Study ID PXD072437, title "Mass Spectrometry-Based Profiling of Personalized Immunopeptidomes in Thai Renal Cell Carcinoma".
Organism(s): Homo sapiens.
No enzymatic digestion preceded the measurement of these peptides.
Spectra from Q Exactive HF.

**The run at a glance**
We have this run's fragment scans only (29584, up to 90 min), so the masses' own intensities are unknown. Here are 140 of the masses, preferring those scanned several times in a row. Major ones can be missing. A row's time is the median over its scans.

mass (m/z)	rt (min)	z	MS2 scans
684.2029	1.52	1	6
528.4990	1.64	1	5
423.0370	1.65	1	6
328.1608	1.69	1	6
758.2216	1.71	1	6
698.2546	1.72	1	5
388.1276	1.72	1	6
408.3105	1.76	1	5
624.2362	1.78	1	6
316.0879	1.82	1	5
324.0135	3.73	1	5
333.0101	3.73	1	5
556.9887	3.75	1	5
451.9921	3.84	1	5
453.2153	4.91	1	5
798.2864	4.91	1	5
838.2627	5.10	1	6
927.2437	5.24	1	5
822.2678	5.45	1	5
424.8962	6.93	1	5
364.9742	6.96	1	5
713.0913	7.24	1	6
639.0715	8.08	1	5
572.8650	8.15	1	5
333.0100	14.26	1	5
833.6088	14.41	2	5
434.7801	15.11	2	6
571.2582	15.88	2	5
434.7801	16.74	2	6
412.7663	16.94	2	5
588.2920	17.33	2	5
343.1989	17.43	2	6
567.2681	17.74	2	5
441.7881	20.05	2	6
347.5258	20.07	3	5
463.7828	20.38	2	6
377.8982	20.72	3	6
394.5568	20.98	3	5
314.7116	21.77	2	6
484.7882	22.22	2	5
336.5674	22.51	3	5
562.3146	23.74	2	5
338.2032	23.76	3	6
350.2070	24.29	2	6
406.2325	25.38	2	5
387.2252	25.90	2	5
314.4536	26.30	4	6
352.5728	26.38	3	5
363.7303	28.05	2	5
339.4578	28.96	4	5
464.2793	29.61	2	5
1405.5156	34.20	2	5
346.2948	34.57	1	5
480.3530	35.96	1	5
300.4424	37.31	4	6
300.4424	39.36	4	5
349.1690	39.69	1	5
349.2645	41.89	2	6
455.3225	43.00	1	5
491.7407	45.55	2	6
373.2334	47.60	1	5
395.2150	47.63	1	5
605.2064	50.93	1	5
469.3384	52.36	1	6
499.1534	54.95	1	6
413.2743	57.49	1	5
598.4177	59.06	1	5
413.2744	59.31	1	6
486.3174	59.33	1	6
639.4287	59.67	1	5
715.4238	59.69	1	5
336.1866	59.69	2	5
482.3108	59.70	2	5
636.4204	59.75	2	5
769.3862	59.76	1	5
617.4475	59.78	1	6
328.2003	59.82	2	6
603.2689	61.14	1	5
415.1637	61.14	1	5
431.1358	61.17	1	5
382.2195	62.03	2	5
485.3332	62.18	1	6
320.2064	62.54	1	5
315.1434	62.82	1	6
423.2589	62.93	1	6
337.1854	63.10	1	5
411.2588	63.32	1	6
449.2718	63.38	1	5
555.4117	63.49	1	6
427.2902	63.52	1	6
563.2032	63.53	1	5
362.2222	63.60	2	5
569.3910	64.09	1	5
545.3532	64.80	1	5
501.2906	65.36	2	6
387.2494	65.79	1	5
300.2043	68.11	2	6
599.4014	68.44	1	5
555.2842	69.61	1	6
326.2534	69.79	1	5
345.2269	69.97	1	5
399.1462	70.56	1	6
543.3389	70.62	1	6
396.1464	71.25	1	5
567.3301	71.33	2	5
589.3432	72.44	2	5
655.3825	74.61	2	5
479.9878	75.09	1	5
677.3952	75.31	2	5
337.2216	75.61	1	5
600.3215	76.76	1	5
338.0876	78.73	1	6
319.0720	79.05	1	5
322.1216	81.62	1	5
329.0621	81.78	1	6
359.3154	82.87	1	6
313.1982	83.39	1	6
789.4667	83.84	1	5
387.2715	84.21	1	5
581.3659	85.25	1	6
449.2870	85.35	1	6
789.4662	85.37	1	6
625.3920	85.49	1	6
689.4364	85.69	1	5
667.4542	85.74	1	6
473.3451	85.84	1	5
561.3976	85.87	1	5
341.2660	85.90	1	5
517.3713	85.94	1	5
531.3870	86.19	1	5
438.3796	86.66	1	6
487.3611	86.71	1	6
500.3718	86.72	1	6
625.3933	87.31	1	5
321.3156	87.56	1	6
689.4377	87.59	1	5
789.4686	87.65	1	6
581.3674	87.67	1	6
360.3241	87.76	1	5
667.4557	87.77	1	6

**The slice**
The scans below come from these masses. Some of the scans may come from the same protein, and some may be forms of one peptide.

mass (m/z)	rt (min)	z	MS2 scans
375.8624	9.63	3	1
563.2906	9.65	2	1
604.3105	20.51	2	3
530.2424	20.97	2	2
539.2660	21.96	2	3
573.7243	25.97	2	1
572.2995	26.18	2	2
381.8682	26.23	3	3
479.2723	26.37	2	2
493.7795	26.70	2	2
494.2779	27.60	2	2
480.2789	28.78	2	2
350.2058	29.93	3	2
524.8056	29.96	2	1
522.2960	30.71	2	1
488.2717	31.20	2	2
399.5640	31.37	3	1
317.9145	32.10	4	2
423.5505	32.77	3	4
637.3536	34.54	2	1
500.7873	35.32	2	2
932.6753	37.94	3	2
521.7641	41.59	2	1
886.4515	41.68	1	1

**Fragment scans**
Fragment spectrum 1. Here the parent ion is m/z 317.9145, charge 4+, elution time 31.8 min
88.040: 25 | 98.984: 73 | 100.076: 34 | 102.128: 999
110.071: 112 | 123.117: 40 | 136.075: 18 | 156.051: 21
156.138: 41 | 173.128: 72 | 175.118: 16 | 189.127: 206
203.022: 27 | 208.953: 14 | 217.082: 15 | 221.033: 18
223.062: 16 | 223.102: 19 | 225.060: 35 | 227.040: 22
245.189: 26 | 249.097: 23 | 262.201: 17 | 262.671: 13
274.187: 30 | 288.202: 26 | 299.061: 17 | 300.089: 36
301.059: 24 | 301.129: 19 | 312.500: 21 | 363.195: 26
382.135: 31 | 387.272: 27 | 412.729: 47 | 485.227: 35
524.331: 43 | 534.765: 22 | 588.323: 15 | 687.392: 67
Hits:
- SLDEHYHIRV (prob. 0.99)
From: Apolipoprotein B-100 (APOB, P04114)
Annotation:
110.071  imm H
173.128  a2
687.392  y5
412.729  y6^2
524.331  y4
100.076  y1-H2O
274.187  y2
387.272  y3
88.040  imm D
534.765  y8^2
136.075  imm Y
262.671  y4^2

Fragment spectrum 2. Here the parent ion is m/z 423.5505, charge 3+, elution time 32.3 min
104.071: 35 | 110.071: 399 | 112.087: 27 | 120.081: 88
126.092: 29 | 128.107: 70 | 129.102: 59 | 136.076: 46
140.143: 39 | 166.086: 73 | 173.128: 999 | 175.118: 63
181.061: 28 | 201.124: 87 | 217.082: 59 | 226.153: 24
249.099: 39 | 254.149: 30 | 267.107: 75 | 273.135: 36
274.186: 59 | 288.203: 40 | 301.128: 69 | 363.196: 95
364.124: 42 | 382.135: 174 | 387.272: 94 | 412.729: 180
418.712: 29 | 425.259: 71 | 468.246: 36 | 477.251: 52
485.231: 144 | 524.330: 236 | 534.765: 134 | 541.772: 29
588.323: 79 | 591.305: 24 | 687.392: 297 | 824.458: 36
The same neutral mass as scan 1, in a different charge state. The peaks in common include scan 1's y2, y3, y4, y5, y6^2 and y8^2.
Hits:
- SLDEHYHIRV (prob. 0.99)
From: Apolipoprotein B-100 (APOB, P04114)
Annotation:
173.128  a2
110.071  imm H
687.392  y5
524.330  y4
412.729  y6^2
382.135  int DEH
534.765  y8^2
387.272  y3
201.124  b2
267.107  int EH
301.128  int HY
274.186  y2
477.251  y7^2
136.076  imm Y
364.124  int DEH-H2O
249.099  int EH-H2O
824.458  y6
468.246  y7-H2O^2
273.135  int HY-CO
112.087  imm R-NH3
591.305  y9^2

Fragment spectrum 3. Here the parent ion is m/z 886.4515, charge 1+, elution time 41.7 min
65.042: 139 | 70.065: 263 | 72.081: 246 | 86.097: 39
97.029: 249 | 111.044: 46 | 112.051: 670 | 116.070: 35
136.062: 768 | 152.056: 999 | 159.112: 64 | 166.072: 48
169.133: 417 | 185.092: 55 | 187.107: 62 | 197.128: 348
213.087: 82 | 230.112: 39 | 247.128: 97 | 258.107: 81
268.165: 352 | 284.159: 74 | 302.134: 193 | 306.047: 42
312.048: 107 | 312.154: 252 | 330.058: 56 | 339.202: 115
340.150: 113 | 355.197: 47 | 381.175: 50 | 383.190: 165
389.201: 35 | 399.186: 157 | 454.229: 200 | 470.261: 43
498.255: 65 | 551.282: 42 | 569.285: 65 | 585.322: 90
Hits:
- SVDPVAADL (prob. 0.99)
From: Coiled-coil domain-containing protein 127 (CCDC127, Q96BQ5)
Annotation:
268.165  int PVA
70.065  imm P
312.154  int VDP
72.081  imm V
454.229  int PVAAD
302.134  b3
383.190  int DPVA
399.186  b4
339.202  int PVAA
247.128  y2
585.322  y6
258.107  int AAD
498.255  b5
569.285  b6
159.112  a2
187.107  b2
381.175  b4-H2O
470.261  y5-H2O
551.282  b6-H2O
86.097  imm L/I
389.201  y4

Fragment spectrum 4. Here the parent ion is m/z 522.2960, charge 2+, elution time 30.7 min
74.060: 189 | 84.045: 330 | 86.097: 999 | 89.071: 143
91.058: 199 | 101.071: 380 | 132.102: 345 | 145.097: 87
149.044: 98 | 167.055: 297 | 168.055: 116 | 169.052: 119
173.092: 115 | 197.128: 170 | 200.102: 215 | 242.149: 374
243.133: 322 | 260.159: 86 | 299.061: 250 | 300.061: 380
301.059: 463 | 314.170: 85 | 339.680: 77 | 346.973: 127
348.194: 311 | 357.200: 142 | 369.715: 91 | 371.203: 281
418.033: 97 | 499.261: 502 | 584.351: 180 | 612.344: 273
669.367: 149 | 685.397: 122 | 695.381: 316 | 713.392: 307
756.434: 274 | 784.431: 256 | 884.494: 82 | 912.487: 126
Hits:
- RVDQLTAQL (prob. 0.99)
From: Vinculin (VCL, P18206)
Annotation:
86.097  imm L/I
499.261  b4
101.071  imm Q
242.149  y2-H2O
132.102  y1
84.045  imm Q-NH3
243.133  y2-NH3
695.381  b6-H2O
348.194  b6-H2O^2
713.392  b6
371.203  b3
756.434  a7
612.344  b5
784.431  b7
200.102  int AQ
74.060  imm T
584.351  a5
357.200  b6^2
912.487  b8
685.397  a6
173.092  int TA
145.097  int TA-CO
260.159  y2
314.170  y3-NH3
884.494  a8

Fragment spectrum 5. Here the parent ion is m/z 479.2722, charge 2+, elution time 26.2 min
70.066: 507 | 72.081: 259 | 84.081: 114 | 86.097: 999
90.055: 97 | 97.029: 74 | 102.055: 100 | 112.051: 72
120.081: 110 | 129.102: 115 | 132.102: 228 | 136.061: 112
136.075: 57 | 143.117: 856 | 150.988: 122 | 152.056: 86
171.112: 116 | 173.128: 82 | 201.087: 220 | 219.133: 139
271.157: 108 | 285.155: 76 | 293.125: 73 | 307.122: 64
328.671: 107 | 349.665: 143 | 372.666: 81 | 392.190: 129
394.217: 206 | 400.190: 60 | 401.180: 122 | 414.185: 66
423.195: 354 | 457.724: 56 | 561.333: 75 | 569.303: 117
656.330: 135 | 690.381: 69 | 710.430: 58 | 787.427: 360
Hits:
- GLPERSVSL (prob. 0.99)
From: Far upstream element-binding protein 2 (KHSRP, Q92945)
Annotation:
86.097  imm L/I
143.117  a2
70.066  imm P
787.427  y7
72.081  imm V
132.102  y1
394.217  y7^2
219.133  y2
656.330  int PERSVS
569.303  int PERSV
171.112  b2
102.055  imm E
561.333  y5
690.381  y6

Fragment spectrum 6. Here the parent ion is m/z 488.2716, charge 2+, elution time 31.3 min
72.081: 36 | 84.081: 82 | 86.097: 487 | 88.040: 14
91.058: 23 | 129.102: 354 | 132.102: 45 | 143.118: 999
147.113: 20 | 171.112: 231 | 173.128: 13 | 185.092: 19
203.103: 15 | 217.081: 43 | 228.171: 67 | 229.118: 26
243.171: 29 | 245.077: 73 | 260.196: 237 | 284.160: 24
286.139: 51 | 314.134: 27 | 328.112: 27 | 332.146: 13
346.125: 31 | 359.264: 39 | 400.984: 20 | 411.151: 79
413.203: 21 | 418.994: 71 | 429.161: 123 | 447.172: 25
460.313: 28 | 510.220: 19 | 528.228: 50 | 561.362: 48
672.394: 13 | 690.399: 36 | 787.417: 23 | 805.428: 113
Hits:
- GLDDITTKL (prob. 0.98)
From: G protein-activated inward rectifier potassium channel 1 (KCNJ3, P48549)
Annotation:
143.118  a2
86.097  imm L/I
260.196  y2
171.112  b2
805.428  y7
84.081  imm K-NH3
286.139  b3
132.102  y1
690.399  y6
243.171  y2-NH3
229.118  int LD
787.417  y7-H2O
185.092  int TT-H2O
203.103  int TT
88.040  imm D
672.394  y6-H2O

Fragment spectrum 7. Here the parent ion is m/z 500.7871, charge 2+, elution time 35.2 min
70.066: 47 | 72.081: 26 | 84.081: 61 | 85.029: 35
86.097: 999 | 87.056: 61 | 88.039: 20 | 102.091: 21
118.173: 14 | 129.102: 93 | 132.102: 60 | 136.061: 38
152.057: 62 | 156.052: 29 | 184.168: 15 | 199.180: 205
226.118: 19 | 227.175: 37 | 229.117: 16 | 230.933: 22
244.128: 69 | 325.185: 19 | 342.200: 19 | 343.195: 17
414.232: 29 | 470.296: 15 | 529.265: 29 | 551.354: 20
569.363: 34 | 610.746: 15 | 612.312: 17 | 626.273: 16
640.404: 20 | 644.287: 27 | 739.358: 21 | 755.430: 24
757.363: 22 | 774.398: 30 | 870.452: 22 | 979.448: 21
Hits:
- LLDKVADNL (prob. 0.99)
From: Interleukin enhancer-binding factor 3 (ILF3, Q12906)
Annotation:
86.097  imm L/I
199.180  a2
244.128  int DK
87.056  imm N
84.081  imm K-NH3
132.102  y1
227.175  b2
569.363  b5
774.398  y7
414.232  int DKVA
72.081  imm V
755.430  b7
757.363  y7-NH3
870.452  y8-NH3
640.404  b6
551.354  b5-H2O
88.039  imm D
342.200  b3
343.195  int DKV
229.117  y2-NH3
470.296  b4

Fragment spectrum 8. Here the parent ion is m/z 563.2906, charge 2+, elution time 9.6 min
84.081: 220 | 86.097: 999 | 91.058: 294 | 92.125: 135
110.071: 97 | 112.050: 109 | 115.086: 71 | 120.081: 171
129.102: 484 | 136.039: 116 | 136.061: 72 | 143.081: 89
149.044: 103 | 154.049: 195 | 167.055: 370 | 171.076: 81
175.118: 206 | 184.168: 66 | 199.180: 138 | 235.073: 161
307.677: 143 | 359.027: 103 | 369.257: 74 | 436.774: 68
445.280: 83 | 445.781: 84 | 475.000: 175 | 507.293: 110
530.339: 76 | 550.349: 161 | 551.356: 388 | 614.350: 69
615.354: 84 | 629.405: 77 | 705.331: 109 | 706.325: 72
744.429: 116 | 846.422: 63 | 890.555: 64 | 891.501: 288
Hits:
- SM[+15.9949]FDVQVKR (prob. 0.99)
From: Glycogen phosphorylase, liver form (PYGL, P06737)
Annotation:
891.501  y7
84.081  imm K-NH3
175.118  y1
120.081  imm F
235.073  b2
744.429  y6
171.076  b2-CH4SO
629.405  y5
530.339  y4

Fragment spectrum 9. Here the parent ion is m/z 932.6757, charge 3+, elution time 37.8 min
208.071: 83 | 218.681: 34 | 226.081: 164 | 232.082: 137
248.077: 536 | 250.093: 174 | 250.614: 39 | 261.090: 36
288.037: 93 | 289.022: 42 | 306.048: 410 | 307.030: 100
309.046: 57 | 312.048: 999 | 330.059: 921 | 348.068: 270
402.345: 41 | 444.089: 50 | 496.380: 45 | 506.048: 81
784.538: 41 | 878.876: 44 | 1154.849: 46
Hits: no reliable match

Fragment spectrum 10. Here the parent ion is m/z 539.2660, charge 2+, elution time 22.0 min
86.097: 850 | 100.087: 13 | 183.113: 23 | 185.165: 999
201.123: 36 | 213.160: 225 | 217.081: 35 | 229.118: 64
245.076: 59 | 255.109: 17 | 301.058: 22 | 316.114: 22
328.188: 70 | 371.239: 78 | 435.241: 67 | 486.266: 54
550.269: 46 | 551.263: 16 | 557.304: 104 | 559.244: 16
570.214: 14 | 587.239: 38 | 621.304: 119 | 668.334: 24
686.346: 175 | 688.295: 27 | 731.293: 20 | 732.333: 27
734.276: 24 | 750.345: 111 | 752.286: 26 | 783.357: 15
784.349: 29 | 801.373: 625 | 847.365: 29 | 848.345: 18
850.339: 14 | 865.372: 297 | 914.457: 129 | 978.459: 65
Hits:
- VLDEADRM[+15.9949]I (prob. 0.75)
- VLDEADRM[+15.9949]L (prob. 0.25)
From: Probable ATP-dependent RNA helicase DDX23 (DDX23, Q9BUQ8) (or a close relative)
Annotation (top candidate):
185.165  a2
86.097  imm L/I
801.373  y7-CH4SO
865.372  y7
213.160  b2
686.346  y6-CH4SO
914.457  y8-CH4SO
621.304  y5
750.345  y6
557.304  y5-CH4SO
371.239  y3-CH4SO
328.188  b3
435.241  y3
978.459  y8
229.118  int LD
245.076  int DE
486.266  y4-CH4SO
550.269  y4
201.123  int LD-CO
217.081  int DE-CO
847.365  y7-H2O
732.333  y6-H2O
316.114  int DEA
848.345  y7-NH3

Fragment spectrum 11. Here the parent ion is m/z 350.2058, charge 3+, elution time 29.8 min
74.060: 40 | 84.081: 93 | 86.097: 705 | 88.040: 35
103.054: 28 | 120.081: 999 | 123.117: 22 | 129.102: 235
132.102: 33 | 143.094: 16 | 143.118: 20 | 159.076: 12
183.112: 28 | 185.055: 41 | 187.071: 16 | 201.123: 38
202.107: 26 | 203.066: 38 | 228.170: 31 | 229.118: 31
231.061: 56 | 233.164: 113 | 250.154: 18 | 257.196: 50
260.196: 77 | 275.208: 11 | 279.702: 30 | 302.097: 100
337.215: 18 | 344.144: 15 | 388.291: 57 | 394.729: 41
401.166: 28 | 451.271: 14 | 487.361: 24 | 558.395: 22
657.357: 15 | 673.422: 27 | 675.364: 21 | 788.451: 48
Hits:
- FIDDAVKKL (prob. 0.99)
From: Apolipoprotein B-100 (APOB, P04114)
Annotation:
120.081  imm F
86.097  imm L/I
233.164  a2
302.097  int DDA
84.081  imm K-NH3
260.196  y2
388.291  y3
231.061  int DD
257.196  int KK
788.451  y7
394.729  y7^2
203.066  int DD-CO
201.123  int ID-CO
88.040  imm D
132.102  y1
229.118  int ID
228.170  int VK
279.702  y5^2
401.166  int DDAV
673.422  y6
487.361  y4
558.395  y5
337.215  y6^2
187.071  int DA
344.144  int IDD
451.271  y8^2
159.076  int DA-CO

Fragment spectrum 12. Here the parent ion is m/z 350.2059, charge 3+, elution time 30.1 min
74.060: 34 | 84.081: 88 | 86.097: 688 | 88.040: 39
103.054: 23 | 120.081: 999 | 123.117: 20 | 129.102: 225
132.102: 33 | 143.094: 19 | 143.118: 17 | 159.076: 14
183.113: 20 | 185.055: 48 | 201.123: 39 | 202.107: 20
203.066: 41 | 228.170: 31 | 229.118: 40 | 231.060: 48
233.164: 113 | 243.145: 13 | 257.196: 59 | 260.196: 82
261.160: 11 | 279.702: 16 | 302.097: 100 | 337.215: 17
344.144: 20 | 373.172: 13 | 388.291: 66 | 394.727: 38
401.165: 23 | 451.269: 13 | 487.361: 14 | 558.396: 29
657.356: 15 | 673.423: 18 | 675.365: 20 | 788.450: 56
The same precursor as scan 11 and at about the same time. The peaks in common include scan 11's y4, y5, y5^2, y6, y6^2, y7, y7^2 and y8^2.
Hits:
- FIDDAVKKL (prob. 0.99)
From: Apolipoprotein B-100 (APOB, P04114)
Annotation:
120.081  imm F
86.097  imm L/I
233.164  a2
302.097  int DDA
84.081  imm K-NH3
260.196  y2
388.291  y3
257.196  int KK
788.450  y7
231.060  int DD
203.066  int DD-CO
229.118  int ID
88.040  imm D
201.123  int ID-CO
394.727  y7^2
132.102  y1
228.170  int VK
558.396  y5
401.165  int DDAV
344.144  int IDD
673.423  y6
337.215  y6^2
279.702  y5^2
487.361  y4
243.145  b2-H2O
451.269  y8^2
261.160  b2

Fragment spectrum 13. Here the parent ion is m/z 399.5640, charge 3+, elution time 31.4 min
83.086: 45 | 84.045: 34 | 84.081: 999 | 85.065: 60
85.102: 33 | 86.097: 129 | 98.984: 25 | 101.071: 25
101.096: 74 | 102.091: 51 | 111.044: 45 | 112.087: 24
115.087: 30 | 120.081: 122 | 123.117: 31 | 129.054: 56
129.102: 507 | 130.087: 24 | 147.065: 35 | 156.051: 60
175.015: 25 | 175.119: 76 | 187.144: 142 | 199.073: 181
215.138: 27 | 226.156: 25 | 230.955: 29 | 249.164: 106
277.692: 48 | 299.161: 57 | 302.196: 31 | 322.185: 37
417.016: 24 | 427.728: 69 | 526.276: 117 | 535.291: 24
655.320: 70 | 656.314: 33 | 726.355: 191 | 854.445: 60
Hits:
- KTLKAEGFFR (prob. 0.99)
From: Ubiquitin carboxyl-terminal hydrolase 47 (USP47, Q96K76)
Annotation:
84.081  imm K-NH3
726.355  y6
86.097  imm L/I
120.081  imm F
526.276  y4
175.119  y1
655.320  y5
427.728  y7^2
854.445  y7
322.185  y2
84.045  imm E-H2O
112.087  imm R-NH3

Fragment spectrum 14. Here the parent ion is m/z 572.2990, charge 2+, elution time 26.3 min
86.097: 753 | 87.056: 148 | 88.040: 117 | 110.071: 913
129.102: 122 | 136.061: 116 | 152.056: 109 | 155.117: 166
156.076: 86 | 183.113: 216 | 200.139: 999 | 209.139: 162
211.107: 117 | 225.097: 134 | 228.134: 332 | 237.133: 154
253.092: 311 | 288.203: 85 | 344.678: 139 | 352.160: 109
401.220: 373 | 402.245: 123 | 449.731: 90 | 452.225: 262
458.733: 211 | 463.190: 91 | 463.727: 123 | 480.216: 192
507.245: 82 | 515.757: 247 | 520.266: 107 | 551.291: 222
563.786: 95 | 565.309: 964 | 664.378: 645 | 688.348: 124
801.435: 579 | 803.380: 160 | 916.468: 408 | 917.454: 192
Hits:
- NLDHVYNRL (prob. 0.99)
From: Leukocyte antigen CD37 (CD37, P11049)
Annotation:
200.139  a2
565.309  y4
110.071  imm H
86.097  imm L/I
664.378  y5
801.435  y6
916.468  y7
401.220  y6^2
228.134  b2
253.092  int DH
452.225  a4
458.733  y7^2
480.216  b4
209.139  int HV-CO
237.133  int HV
87.056  a1
225.097  int DH-CO
402.245  y3
88.040  imm D
211.107  b2-NH3
352.160  int DHV
563.786  p-NH3^2
463.190  b4-NH3
449.731  y7-H2O^2
288.203  y2

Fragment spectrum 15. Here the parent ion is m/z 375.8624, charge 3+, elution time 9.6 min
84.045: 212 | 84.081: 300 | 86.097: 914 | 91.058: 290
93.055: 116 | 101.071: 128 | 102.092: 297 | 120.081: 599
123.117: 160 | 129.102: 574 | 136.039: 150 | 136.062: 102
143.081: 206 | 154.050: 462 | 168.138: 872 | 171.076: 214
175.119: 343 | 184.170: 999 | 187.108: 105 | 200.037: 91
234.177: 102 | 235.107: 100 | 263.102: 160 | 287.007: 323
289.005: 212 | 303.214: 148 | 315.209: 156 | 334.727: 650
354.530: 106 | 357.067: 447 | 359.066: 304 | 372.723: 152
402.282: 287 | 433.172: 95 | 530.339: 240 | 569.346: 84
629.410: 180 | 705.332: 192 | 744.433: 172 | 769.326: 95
The same neutral mass as scan 8, at another charge and at about the same time. The peaks in common include scan 8's y1, y4, y5 and y6.
Hits:
- SM[+15.9949]FDVQVKR (prob. 0.99)
From: Glycogen phosphorylase, liver form (PYGL, P06737)
Annotation:
120.081  imm F
175.119  y1
84.081  imm K-NH3
402.282  y3
530.339  y4
171.076  b2-CH4SO
84.045  imm Q-NH3
629.410  y5
744.433  y6
315.209  y5^2
372.723  y6^2
303.214  y2
101.071  imm Q
354.530  p-CH4SO^3
433.172  b4-CH4SO

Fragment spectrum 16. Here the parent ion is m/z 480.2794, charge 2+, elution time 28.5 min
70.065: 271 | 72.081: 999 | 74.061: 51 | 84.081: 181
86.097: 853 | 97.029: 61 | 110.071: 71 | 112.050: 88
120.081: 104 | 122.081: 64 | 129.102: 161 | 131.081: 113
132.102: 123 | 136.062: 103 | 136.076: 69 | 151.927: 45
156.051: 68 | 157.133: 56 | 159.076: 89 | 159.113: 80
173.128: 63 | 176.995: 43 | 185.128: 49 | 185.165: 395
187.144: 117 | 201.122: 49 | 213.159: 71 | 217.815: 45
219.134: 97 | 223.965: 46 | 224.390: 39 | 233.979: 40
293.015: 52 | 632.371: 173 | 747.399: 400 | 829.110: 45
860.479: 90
Hits:
- VLDSRVASL (prob. 0.98)
From: Transmembrane protein 132A (TMEM132A, Q24JP5)
Annotation:
72.081  imm V
86.097  imm L/I
747.399  y7
185.165  a2
632.371  y6
132.102  y1
131.081  int AS-CO
219.134  y2
860.479  y8
159.076  int AS
213.159  b2
201.122  y2-H2O

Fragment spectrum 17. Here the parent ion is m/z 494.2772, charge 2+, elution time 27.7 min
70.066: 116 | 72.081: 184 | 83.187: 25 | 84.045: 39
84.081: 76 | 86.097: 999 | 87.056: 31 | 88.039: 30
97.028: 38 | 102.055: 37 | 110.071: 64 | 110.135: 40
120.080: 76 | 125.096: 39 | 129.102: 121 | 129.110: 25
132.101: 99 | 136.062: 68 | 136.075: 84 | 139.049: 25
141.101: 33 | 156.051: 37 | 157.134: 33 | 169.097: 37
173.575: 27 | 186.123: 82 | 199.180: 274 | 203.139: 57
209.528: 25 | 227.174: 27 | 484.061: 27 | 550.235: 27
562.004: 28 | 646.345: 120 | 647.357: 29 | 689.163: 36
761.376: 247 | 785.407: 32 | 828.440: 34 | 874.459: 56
Hits:
- LLDERSAAL (prob. 0.99)
From: Dual specificity protein phosphatase 1 (DUSP1, P28562)
Annotation:
86.097  imm L/I
199.180  a2
761.376  y7
646.345  y6
132.101  y1
203.139  y2
874.459  y8
84.045  imm E-H2O
102.055  imm E
785.407  b7
88.039  imm D
227.174  b2

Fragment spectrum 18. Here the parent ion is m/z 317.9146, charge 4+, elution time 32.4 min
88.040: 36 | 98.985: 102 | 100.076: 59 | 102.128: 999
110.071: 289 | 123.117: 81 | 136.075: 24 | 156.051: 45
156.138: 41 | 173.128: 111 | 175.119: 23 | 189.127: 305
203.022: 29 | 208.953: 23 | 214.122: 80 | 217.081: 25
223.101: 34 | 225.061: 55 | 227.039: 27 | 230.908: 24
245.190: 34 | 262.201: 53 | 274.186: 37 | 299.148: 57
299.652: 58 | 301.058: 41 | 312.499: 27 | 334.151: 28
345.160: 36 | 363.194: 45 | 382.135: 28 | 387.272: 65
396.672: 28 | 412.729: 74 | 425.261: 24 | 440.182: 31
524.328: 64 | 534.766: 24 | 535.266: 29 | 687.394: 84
The same neutral mass as scan 2, at another charge and at about the same time. Recurring here: scan 2's y2, y3, y4, y5, y6^2 and y8^2.
Hits:
- SLDEHYHIRV (prob. 0.99)
From: Apolipoprotein B-100 (APOB, P04114)
Annotation:
110.071  imm H
173.128  a2
687.394  y5
412.729  y6^2
387.272  y3
524.328  y4
100.076  y1-H2O
274.186  y2
88.040  imm D
535.266  y8^2 iso1
382.135  int DEH
136.075  imm Y
534.766  y8^2

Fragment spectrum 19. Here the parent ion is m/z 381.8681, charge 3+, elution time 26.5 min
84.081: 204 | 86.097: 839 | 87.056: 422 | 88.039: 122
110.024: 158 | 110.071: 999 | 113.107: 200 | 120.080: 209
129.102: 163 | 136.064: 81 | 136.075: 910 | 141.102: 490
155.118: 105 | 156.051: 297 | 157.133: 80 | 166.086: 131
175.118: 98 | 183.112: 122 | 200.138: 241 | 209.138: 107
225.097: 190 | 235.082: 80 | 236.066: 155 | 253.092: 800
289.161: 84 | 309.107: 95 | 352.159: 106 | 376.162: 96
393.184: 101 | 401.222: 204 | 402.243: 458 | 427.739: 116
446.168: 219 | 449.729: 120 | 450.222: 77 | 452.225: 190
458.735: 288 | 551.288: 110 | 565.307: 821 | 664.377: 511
The same neutral mass as scan 14, at another charge and at about the same time. Shared peaks include scan 14's y3, y4, y5, y6^2 and y7^2.
Hits:
- NLDHVYNRL (prob. 0.99)
From: Leukocyte antigen CD37 (CD37, P11049)
Annotation:
110.071  imm H
136.075  imm Y
86.097  imm L/I
565.307  y4
253.092  int DH
664.377  y5
402.243  y3
87.056  a1
458.735  y7^2
200.138  a2
401.222  y6^2
225.097  int DH-CO
88.039  imm D
449.729  y7-H2O^2
352.159  int DHV
450.222  y7-NH3^2

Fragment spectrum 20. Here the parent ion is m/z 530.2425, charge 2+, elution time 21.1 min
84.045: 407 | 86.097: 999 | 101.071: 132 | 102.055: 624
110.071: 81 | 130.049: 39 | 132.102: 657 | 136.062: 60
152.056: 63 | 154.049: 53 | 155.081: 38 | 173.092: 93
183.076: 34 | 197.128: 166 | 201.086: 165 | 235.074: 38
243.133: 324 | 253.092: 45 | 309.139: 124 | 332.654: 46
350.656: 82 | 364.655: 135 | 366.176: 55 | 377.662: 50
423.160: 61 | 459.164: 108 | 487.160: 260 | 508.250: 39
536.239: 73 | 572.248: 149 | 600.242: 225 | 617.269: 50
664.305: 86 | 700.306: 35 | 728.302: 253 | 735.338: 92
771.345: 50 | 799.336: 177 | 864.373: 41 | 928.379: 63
Hits:
- SM[+15.9949]DHIQAEL (prob. 0.99)
From: eEF1A lysine and N-terminal methyltransferase (METTL13, Q8N6R0)
Annotation:
86.097  imm L/I
132.102  y1
102.055  imm E
84.045  imm E-H2O
243.133  y2-H2O
487.160  b4
728.302  b6
600.242  b5
799.336  b7
201.086  int AE
572.248  a5
364.655  b6^2
101.071  imm Q
459.164  a4
173.092  int AE-CO
735.338  b7-CH4SO
664.305  b6-CH4SO
110.071  imm H
928.379  b8
423.160  b4-CH4SO
366.176  int DHI
771.345  a7
253.092  int DH
235.074  b2
700.306  a6
183.076  int AE-H2O

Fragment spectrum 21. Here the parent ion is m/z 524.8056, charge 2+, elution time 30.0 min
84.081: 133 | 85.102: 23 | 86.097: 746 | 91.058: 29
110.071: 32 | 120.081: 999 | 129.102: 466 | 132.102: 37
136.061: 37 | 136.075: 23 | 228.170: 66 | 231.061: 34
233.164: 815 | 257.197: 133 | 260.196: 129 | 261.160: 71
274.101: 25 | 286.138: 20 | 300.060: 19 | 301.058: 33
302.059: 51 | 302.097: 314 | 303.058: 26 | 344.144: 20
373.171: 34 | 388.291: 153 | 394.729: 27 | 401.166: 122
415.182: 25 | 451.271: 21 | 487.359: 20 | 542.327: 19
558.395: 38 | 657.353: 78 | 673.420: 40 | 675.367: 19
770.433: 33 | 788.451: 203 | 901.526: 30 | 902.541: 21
Same neutral mass as scan 12, at another charge and at about the same time. Shared peaks include scan 12's y2, y3, y4, y5, y6, y7, y7^2 and y8^2.
Hits:
- FIDDAVKKL (prob. 0.99)
From: Apolipoprotein B-100 (APOB, P04114)
Annotation:
120.081  imm F
233.164  a2
86.097  imm L/I
302.097  int DDA
788.451  y7
388.291  y3
84.081  imm K-NH3
257.197  int KK
260.196  y2
401.166  int DDAV
261.160  b2
228.170  int VK
673.420  y6
558.395  y5
132.102  y1
231.061  int DD
770.433  y7-H2O
901.526  y8
394.729  y7^2
415.182  int IDDA
451.271  y8^2
487.359  y4
286.138  int DAV
344.144  int IDD

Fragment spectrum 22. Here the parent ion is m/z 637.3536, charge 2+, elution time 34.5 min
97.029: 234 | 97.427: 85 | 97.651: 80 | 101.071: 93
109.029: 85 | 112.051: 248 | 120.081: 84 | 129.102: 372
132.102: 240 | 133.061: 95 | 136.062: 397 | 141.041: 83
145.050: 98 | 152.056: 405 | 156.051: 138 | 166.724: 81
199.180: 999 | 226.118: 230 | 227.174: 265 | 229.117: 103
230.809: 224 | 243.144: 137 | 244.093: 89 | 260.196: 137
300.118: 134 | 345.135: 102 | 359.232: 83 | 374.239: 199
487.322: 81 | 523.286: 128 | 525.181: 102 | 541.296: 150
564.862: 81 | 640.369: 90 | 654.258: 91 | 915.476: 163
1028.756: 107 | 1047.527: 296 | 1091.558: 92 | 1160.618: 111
Hits:
- ILDQTSEINKL (prob. 0.99)
From: Angiopoietin-2 (ANGPT2, O15123)
Annotation:
199.180  a2
1047.527  y9
227.174  b2
132.102  y1
374.239  y3
915.476  y8-NH3
260.196  y2
1160.618  y10
101.071  imm Q
487.322  y4

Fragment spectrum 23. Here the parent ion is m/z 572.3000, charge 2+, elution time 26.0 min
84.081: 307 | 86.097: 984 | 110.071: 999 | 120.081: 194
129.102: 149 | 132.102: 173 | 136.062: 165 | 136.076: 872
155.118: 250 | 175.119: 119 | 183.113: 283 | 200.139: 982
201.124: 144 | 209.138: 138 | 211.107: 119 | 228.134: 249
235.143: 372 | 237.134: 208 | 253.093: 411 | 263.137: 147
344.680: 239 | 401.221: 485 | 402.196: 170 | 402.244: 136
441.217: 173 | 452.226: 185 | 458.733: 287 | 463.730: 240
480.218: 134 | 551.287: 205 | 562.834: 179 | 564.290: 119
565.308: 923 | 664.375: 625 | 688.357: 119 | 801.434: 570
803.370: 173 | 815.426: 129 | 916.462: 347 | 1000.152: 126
The same precursor as scan 14 and at about the same time. Recurring here: scan 14's b4, y3, y4, y5, y6, y6^2, y7 and y7^2.
Hits:
- NLDHVYNRL (prob. 0.99)
From: Leukocyte antigen CD37 (CD37, P11049)
Annotation:
110.071  imm H
86.097  imm L/I
200.139  a2
565.308  y4
136.076  imm Y
664.375  y5
801.434  y6
401.221  y6^2
253.093  int DH
235.143  int VY-CO
916.462  y7
458.733  y7^2
228.134  b2
237.134  int HV
452.226  a4
132.102  y1
263.137  int VY
209.138  int HV-CO
402.244  y3
480.218  b4
211.107  b2-NH3

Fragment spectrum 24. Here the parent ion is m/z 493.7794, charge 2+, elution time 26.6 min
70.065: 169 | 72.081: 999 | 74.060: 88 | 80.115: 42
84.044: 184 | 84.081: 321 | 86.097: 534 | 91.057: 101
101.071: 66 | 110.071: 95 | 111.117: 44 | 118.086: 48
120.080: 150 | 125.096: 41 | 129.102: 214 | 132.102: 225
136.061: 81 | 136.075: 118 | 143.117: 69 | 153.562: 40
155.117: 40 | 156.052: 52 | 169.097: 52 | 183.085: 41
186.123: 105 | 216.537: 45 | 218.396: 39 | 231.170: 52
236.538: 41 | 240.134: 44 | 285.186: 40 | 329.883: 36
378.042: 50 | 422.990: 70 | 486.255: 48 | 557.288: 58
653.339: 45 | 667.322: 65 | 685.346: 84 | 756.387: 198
Hits:
- KLDEAQAVL (prob. 0.95)
From: Protein KIBRA (WWC1, Q8IX03)
Annotation:
72.081  imm V
86.097  imm L/I
84.081  imm K-NH3
132.102  y1
756.387  b7
84.044  imm E-H2O
685.346  b6
101.071  imm Q
557.288  b5
231.170  y2
486.255  b4

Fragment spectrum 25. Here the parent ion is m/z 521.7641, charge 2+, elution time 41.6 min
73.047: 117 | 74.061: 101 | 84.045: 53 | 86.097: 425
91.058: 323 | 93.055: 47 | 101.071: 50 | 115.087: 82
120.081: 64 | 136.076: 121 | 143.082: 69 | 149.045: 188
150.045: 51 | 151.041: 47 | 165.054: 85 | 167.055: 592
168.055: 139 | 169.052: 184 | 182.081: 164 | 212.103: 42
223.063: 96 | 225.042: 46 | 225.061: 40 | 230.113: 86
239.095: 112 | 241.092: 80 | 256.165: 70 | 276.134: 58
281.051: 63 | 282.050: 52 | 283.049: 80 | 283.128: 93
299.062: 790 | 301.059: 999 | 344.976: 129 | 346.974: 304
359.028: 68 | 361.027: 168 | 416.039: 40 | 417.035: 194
Hits:
- AAIFQTQTY (prob. 0.95)
From: Arrestin domain-containing protein 4 (ARRDC4, Q8NCT1)
Annotation:
86.097  imm L/I
182.081  y1
136.076  imm Y
74.061  imm T
283.128  y2
115.087  a2
256.165  b3
143.082  b2
120.081  imm F
84.045  imm Q-NH3
101.071  imm Q

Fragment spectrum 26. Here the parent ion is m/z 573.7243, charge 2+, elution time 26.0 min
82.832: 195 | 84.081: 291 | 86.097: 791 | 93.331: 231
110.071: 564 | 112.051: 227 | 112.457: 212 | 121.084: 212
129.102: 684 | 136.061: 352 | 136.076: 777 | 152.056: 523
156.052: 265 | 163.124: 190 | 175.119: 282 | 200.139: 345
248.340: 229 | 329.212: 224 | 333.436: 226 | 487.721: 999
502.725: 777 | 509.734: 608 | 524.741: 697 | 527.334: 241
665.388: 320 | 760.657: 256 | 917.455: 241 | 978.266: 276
Hits: no peptide assigned

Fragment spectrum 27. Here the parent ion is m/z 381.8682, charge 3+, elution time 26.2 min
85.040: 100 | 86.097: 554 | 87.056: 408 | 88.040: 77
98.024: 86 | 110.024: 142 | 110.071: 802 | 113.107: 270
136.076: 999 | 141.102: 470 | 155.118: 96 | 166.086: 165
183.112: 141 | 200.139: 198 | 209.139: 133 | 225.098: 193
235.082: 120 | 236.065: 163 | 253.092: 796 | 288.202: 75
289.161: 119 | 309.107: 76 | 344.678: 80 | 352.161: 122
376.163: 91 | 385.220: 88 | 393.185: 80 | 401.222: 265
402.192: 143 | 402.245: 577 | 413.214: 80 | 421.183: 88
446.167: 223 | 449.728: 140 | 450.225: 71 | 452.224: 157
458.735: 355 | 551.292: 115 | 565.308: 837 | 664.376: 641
Same precursor as scan 19 and at about the same time. Shared peaks include that scan's y3, y4, y5, y6^2 and y7^2.
Hits:
- NLDHVYNRL (prob. 0.99)
From: Leukocyte antigen CD37 (CD37, P11049)
Annotation:
136.076  imm Y
565.308  y4
110.071  imm H
253.092  int DH
664.376  y5
402.245  y3
86.097  imm L/I
87.056  a1
458.735  y7^2
401.222  y6^2
200.139  a2
225.098  int DH-CO
449.728  y7-H2O^2
352.161  int DHV
385.220  y3-NH3
88.040  imm D
288.202  y2
450.225  y7-NH3^2

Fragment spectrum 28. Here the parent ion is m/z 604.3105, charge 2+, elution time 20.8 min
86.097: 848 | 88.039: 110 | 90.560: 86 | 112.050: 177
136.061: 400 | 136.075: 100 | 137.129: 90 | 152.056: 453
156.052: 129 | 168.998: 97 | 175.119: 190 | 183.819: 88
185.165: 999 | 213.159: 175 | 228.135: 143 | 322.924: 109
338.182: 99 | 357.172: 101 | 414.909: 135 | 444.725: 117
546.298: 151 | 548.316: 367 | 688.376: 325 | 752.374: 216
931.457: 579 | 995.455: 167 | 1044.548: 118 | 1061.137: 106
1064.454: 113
Hits:
- VLNEGM[+15.9949]PIYR (prob. 0.99)
From: DnaJ homolog subfamily A member 1 (DNAJA1, P31689)
Annotation:
185.165  a2
86.097  imm L/I
931.457  y8-CH4SO
548.316  y4
688.376  y6-CH4SO
752.374  y6
175.119  y1
213.159  b2
995.455  y8
228.135  int LN
1044.548  y9-CH4SO
136.075  imm Y
338.182  y2

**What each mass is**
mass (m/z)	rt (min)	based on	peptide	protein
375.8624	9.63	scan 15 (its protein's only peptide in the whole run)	SM[+15.9949]FDVQVKR	PYGL (rests on one peptide)
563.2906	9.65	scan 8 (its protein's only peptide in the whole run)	SM[+15.9949]FDVQVKR	PYGL (rests on one peptide)
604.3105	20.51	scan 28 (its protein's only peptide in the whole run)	VLNEGM[+15.9949]PIYR	DNAJA1 (rests on one peptide)
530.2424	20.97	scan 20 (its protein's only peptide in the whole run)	SM[+15.9949]DHIQAEL	METTL13 (rests on one peptide)
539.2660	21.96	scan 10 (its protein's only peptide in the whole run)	VLDEADRM[+15.9949]I (I or L uncertain)	DDX23 (or a close relative) (rests on one peptide)
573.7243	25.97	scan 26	unassigned	-
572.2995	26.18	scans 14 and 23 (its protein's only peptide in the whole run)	NLDHVYNRL	CD37 (rests on one peptide)
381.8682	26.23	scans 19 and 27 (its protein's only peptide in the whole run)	NLDHVYNRL	CD37 (rests on one peptide)
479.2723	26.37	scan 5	GLPERSVSL	KHSRP
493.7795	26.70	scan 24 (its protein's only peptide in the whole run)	KLDEAQAVL	WWC1 (rests on one peptide)
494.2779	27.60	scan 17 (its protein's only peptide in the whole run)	LLDERSAAL	DUSP1 (rests on one peptide)
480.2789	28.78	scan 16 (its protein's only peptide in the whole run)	VLDSRVASL	TMEM132A (rests on one peptide)
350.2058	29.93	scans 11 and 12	FIDDAVKKL	APOB
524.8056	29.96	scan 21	FIDDAVKKL	APOB
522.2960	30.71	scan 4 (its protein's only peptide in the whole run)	RVDQLTAQL	VCL (rests on one peptide)
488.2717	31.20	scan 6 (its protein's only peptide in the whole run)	GLDDITTKL	KCNJ3 (rests on one peptide)
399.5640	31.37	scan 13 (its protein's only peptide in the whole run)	KTLKAEGFFR	USP47 (rests on one peptide)
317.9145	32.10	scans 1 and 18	SLDEHYHIRV	APOB
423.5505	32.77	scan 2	SLDEHYHIRV	APOB
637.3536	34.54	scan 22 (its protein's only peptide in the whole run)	ILDQTSEINKL	ANGPT2 (rests on one peptide)
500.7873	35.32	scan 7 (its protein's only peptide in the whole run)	LLDKVADNL	ILF3 (rests on one peptide)
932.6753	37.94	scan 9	unassigned	-
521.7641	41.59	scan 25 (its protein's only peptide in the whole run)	AAIFQTQTY	ARRDC4 (rests on one peptide)
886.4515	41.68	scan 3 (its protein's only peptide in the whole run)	SVDPVAADL	CCDC127 (rests on one peptide)

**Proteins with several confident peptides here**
- Scans 1, 2, 11, 12, 18 and 21: 2 peptides of Apolipoprotein B-100 (APOB, P04114). These scans cover residues 2211-2220 and 2396-2404 of its 4563 residues.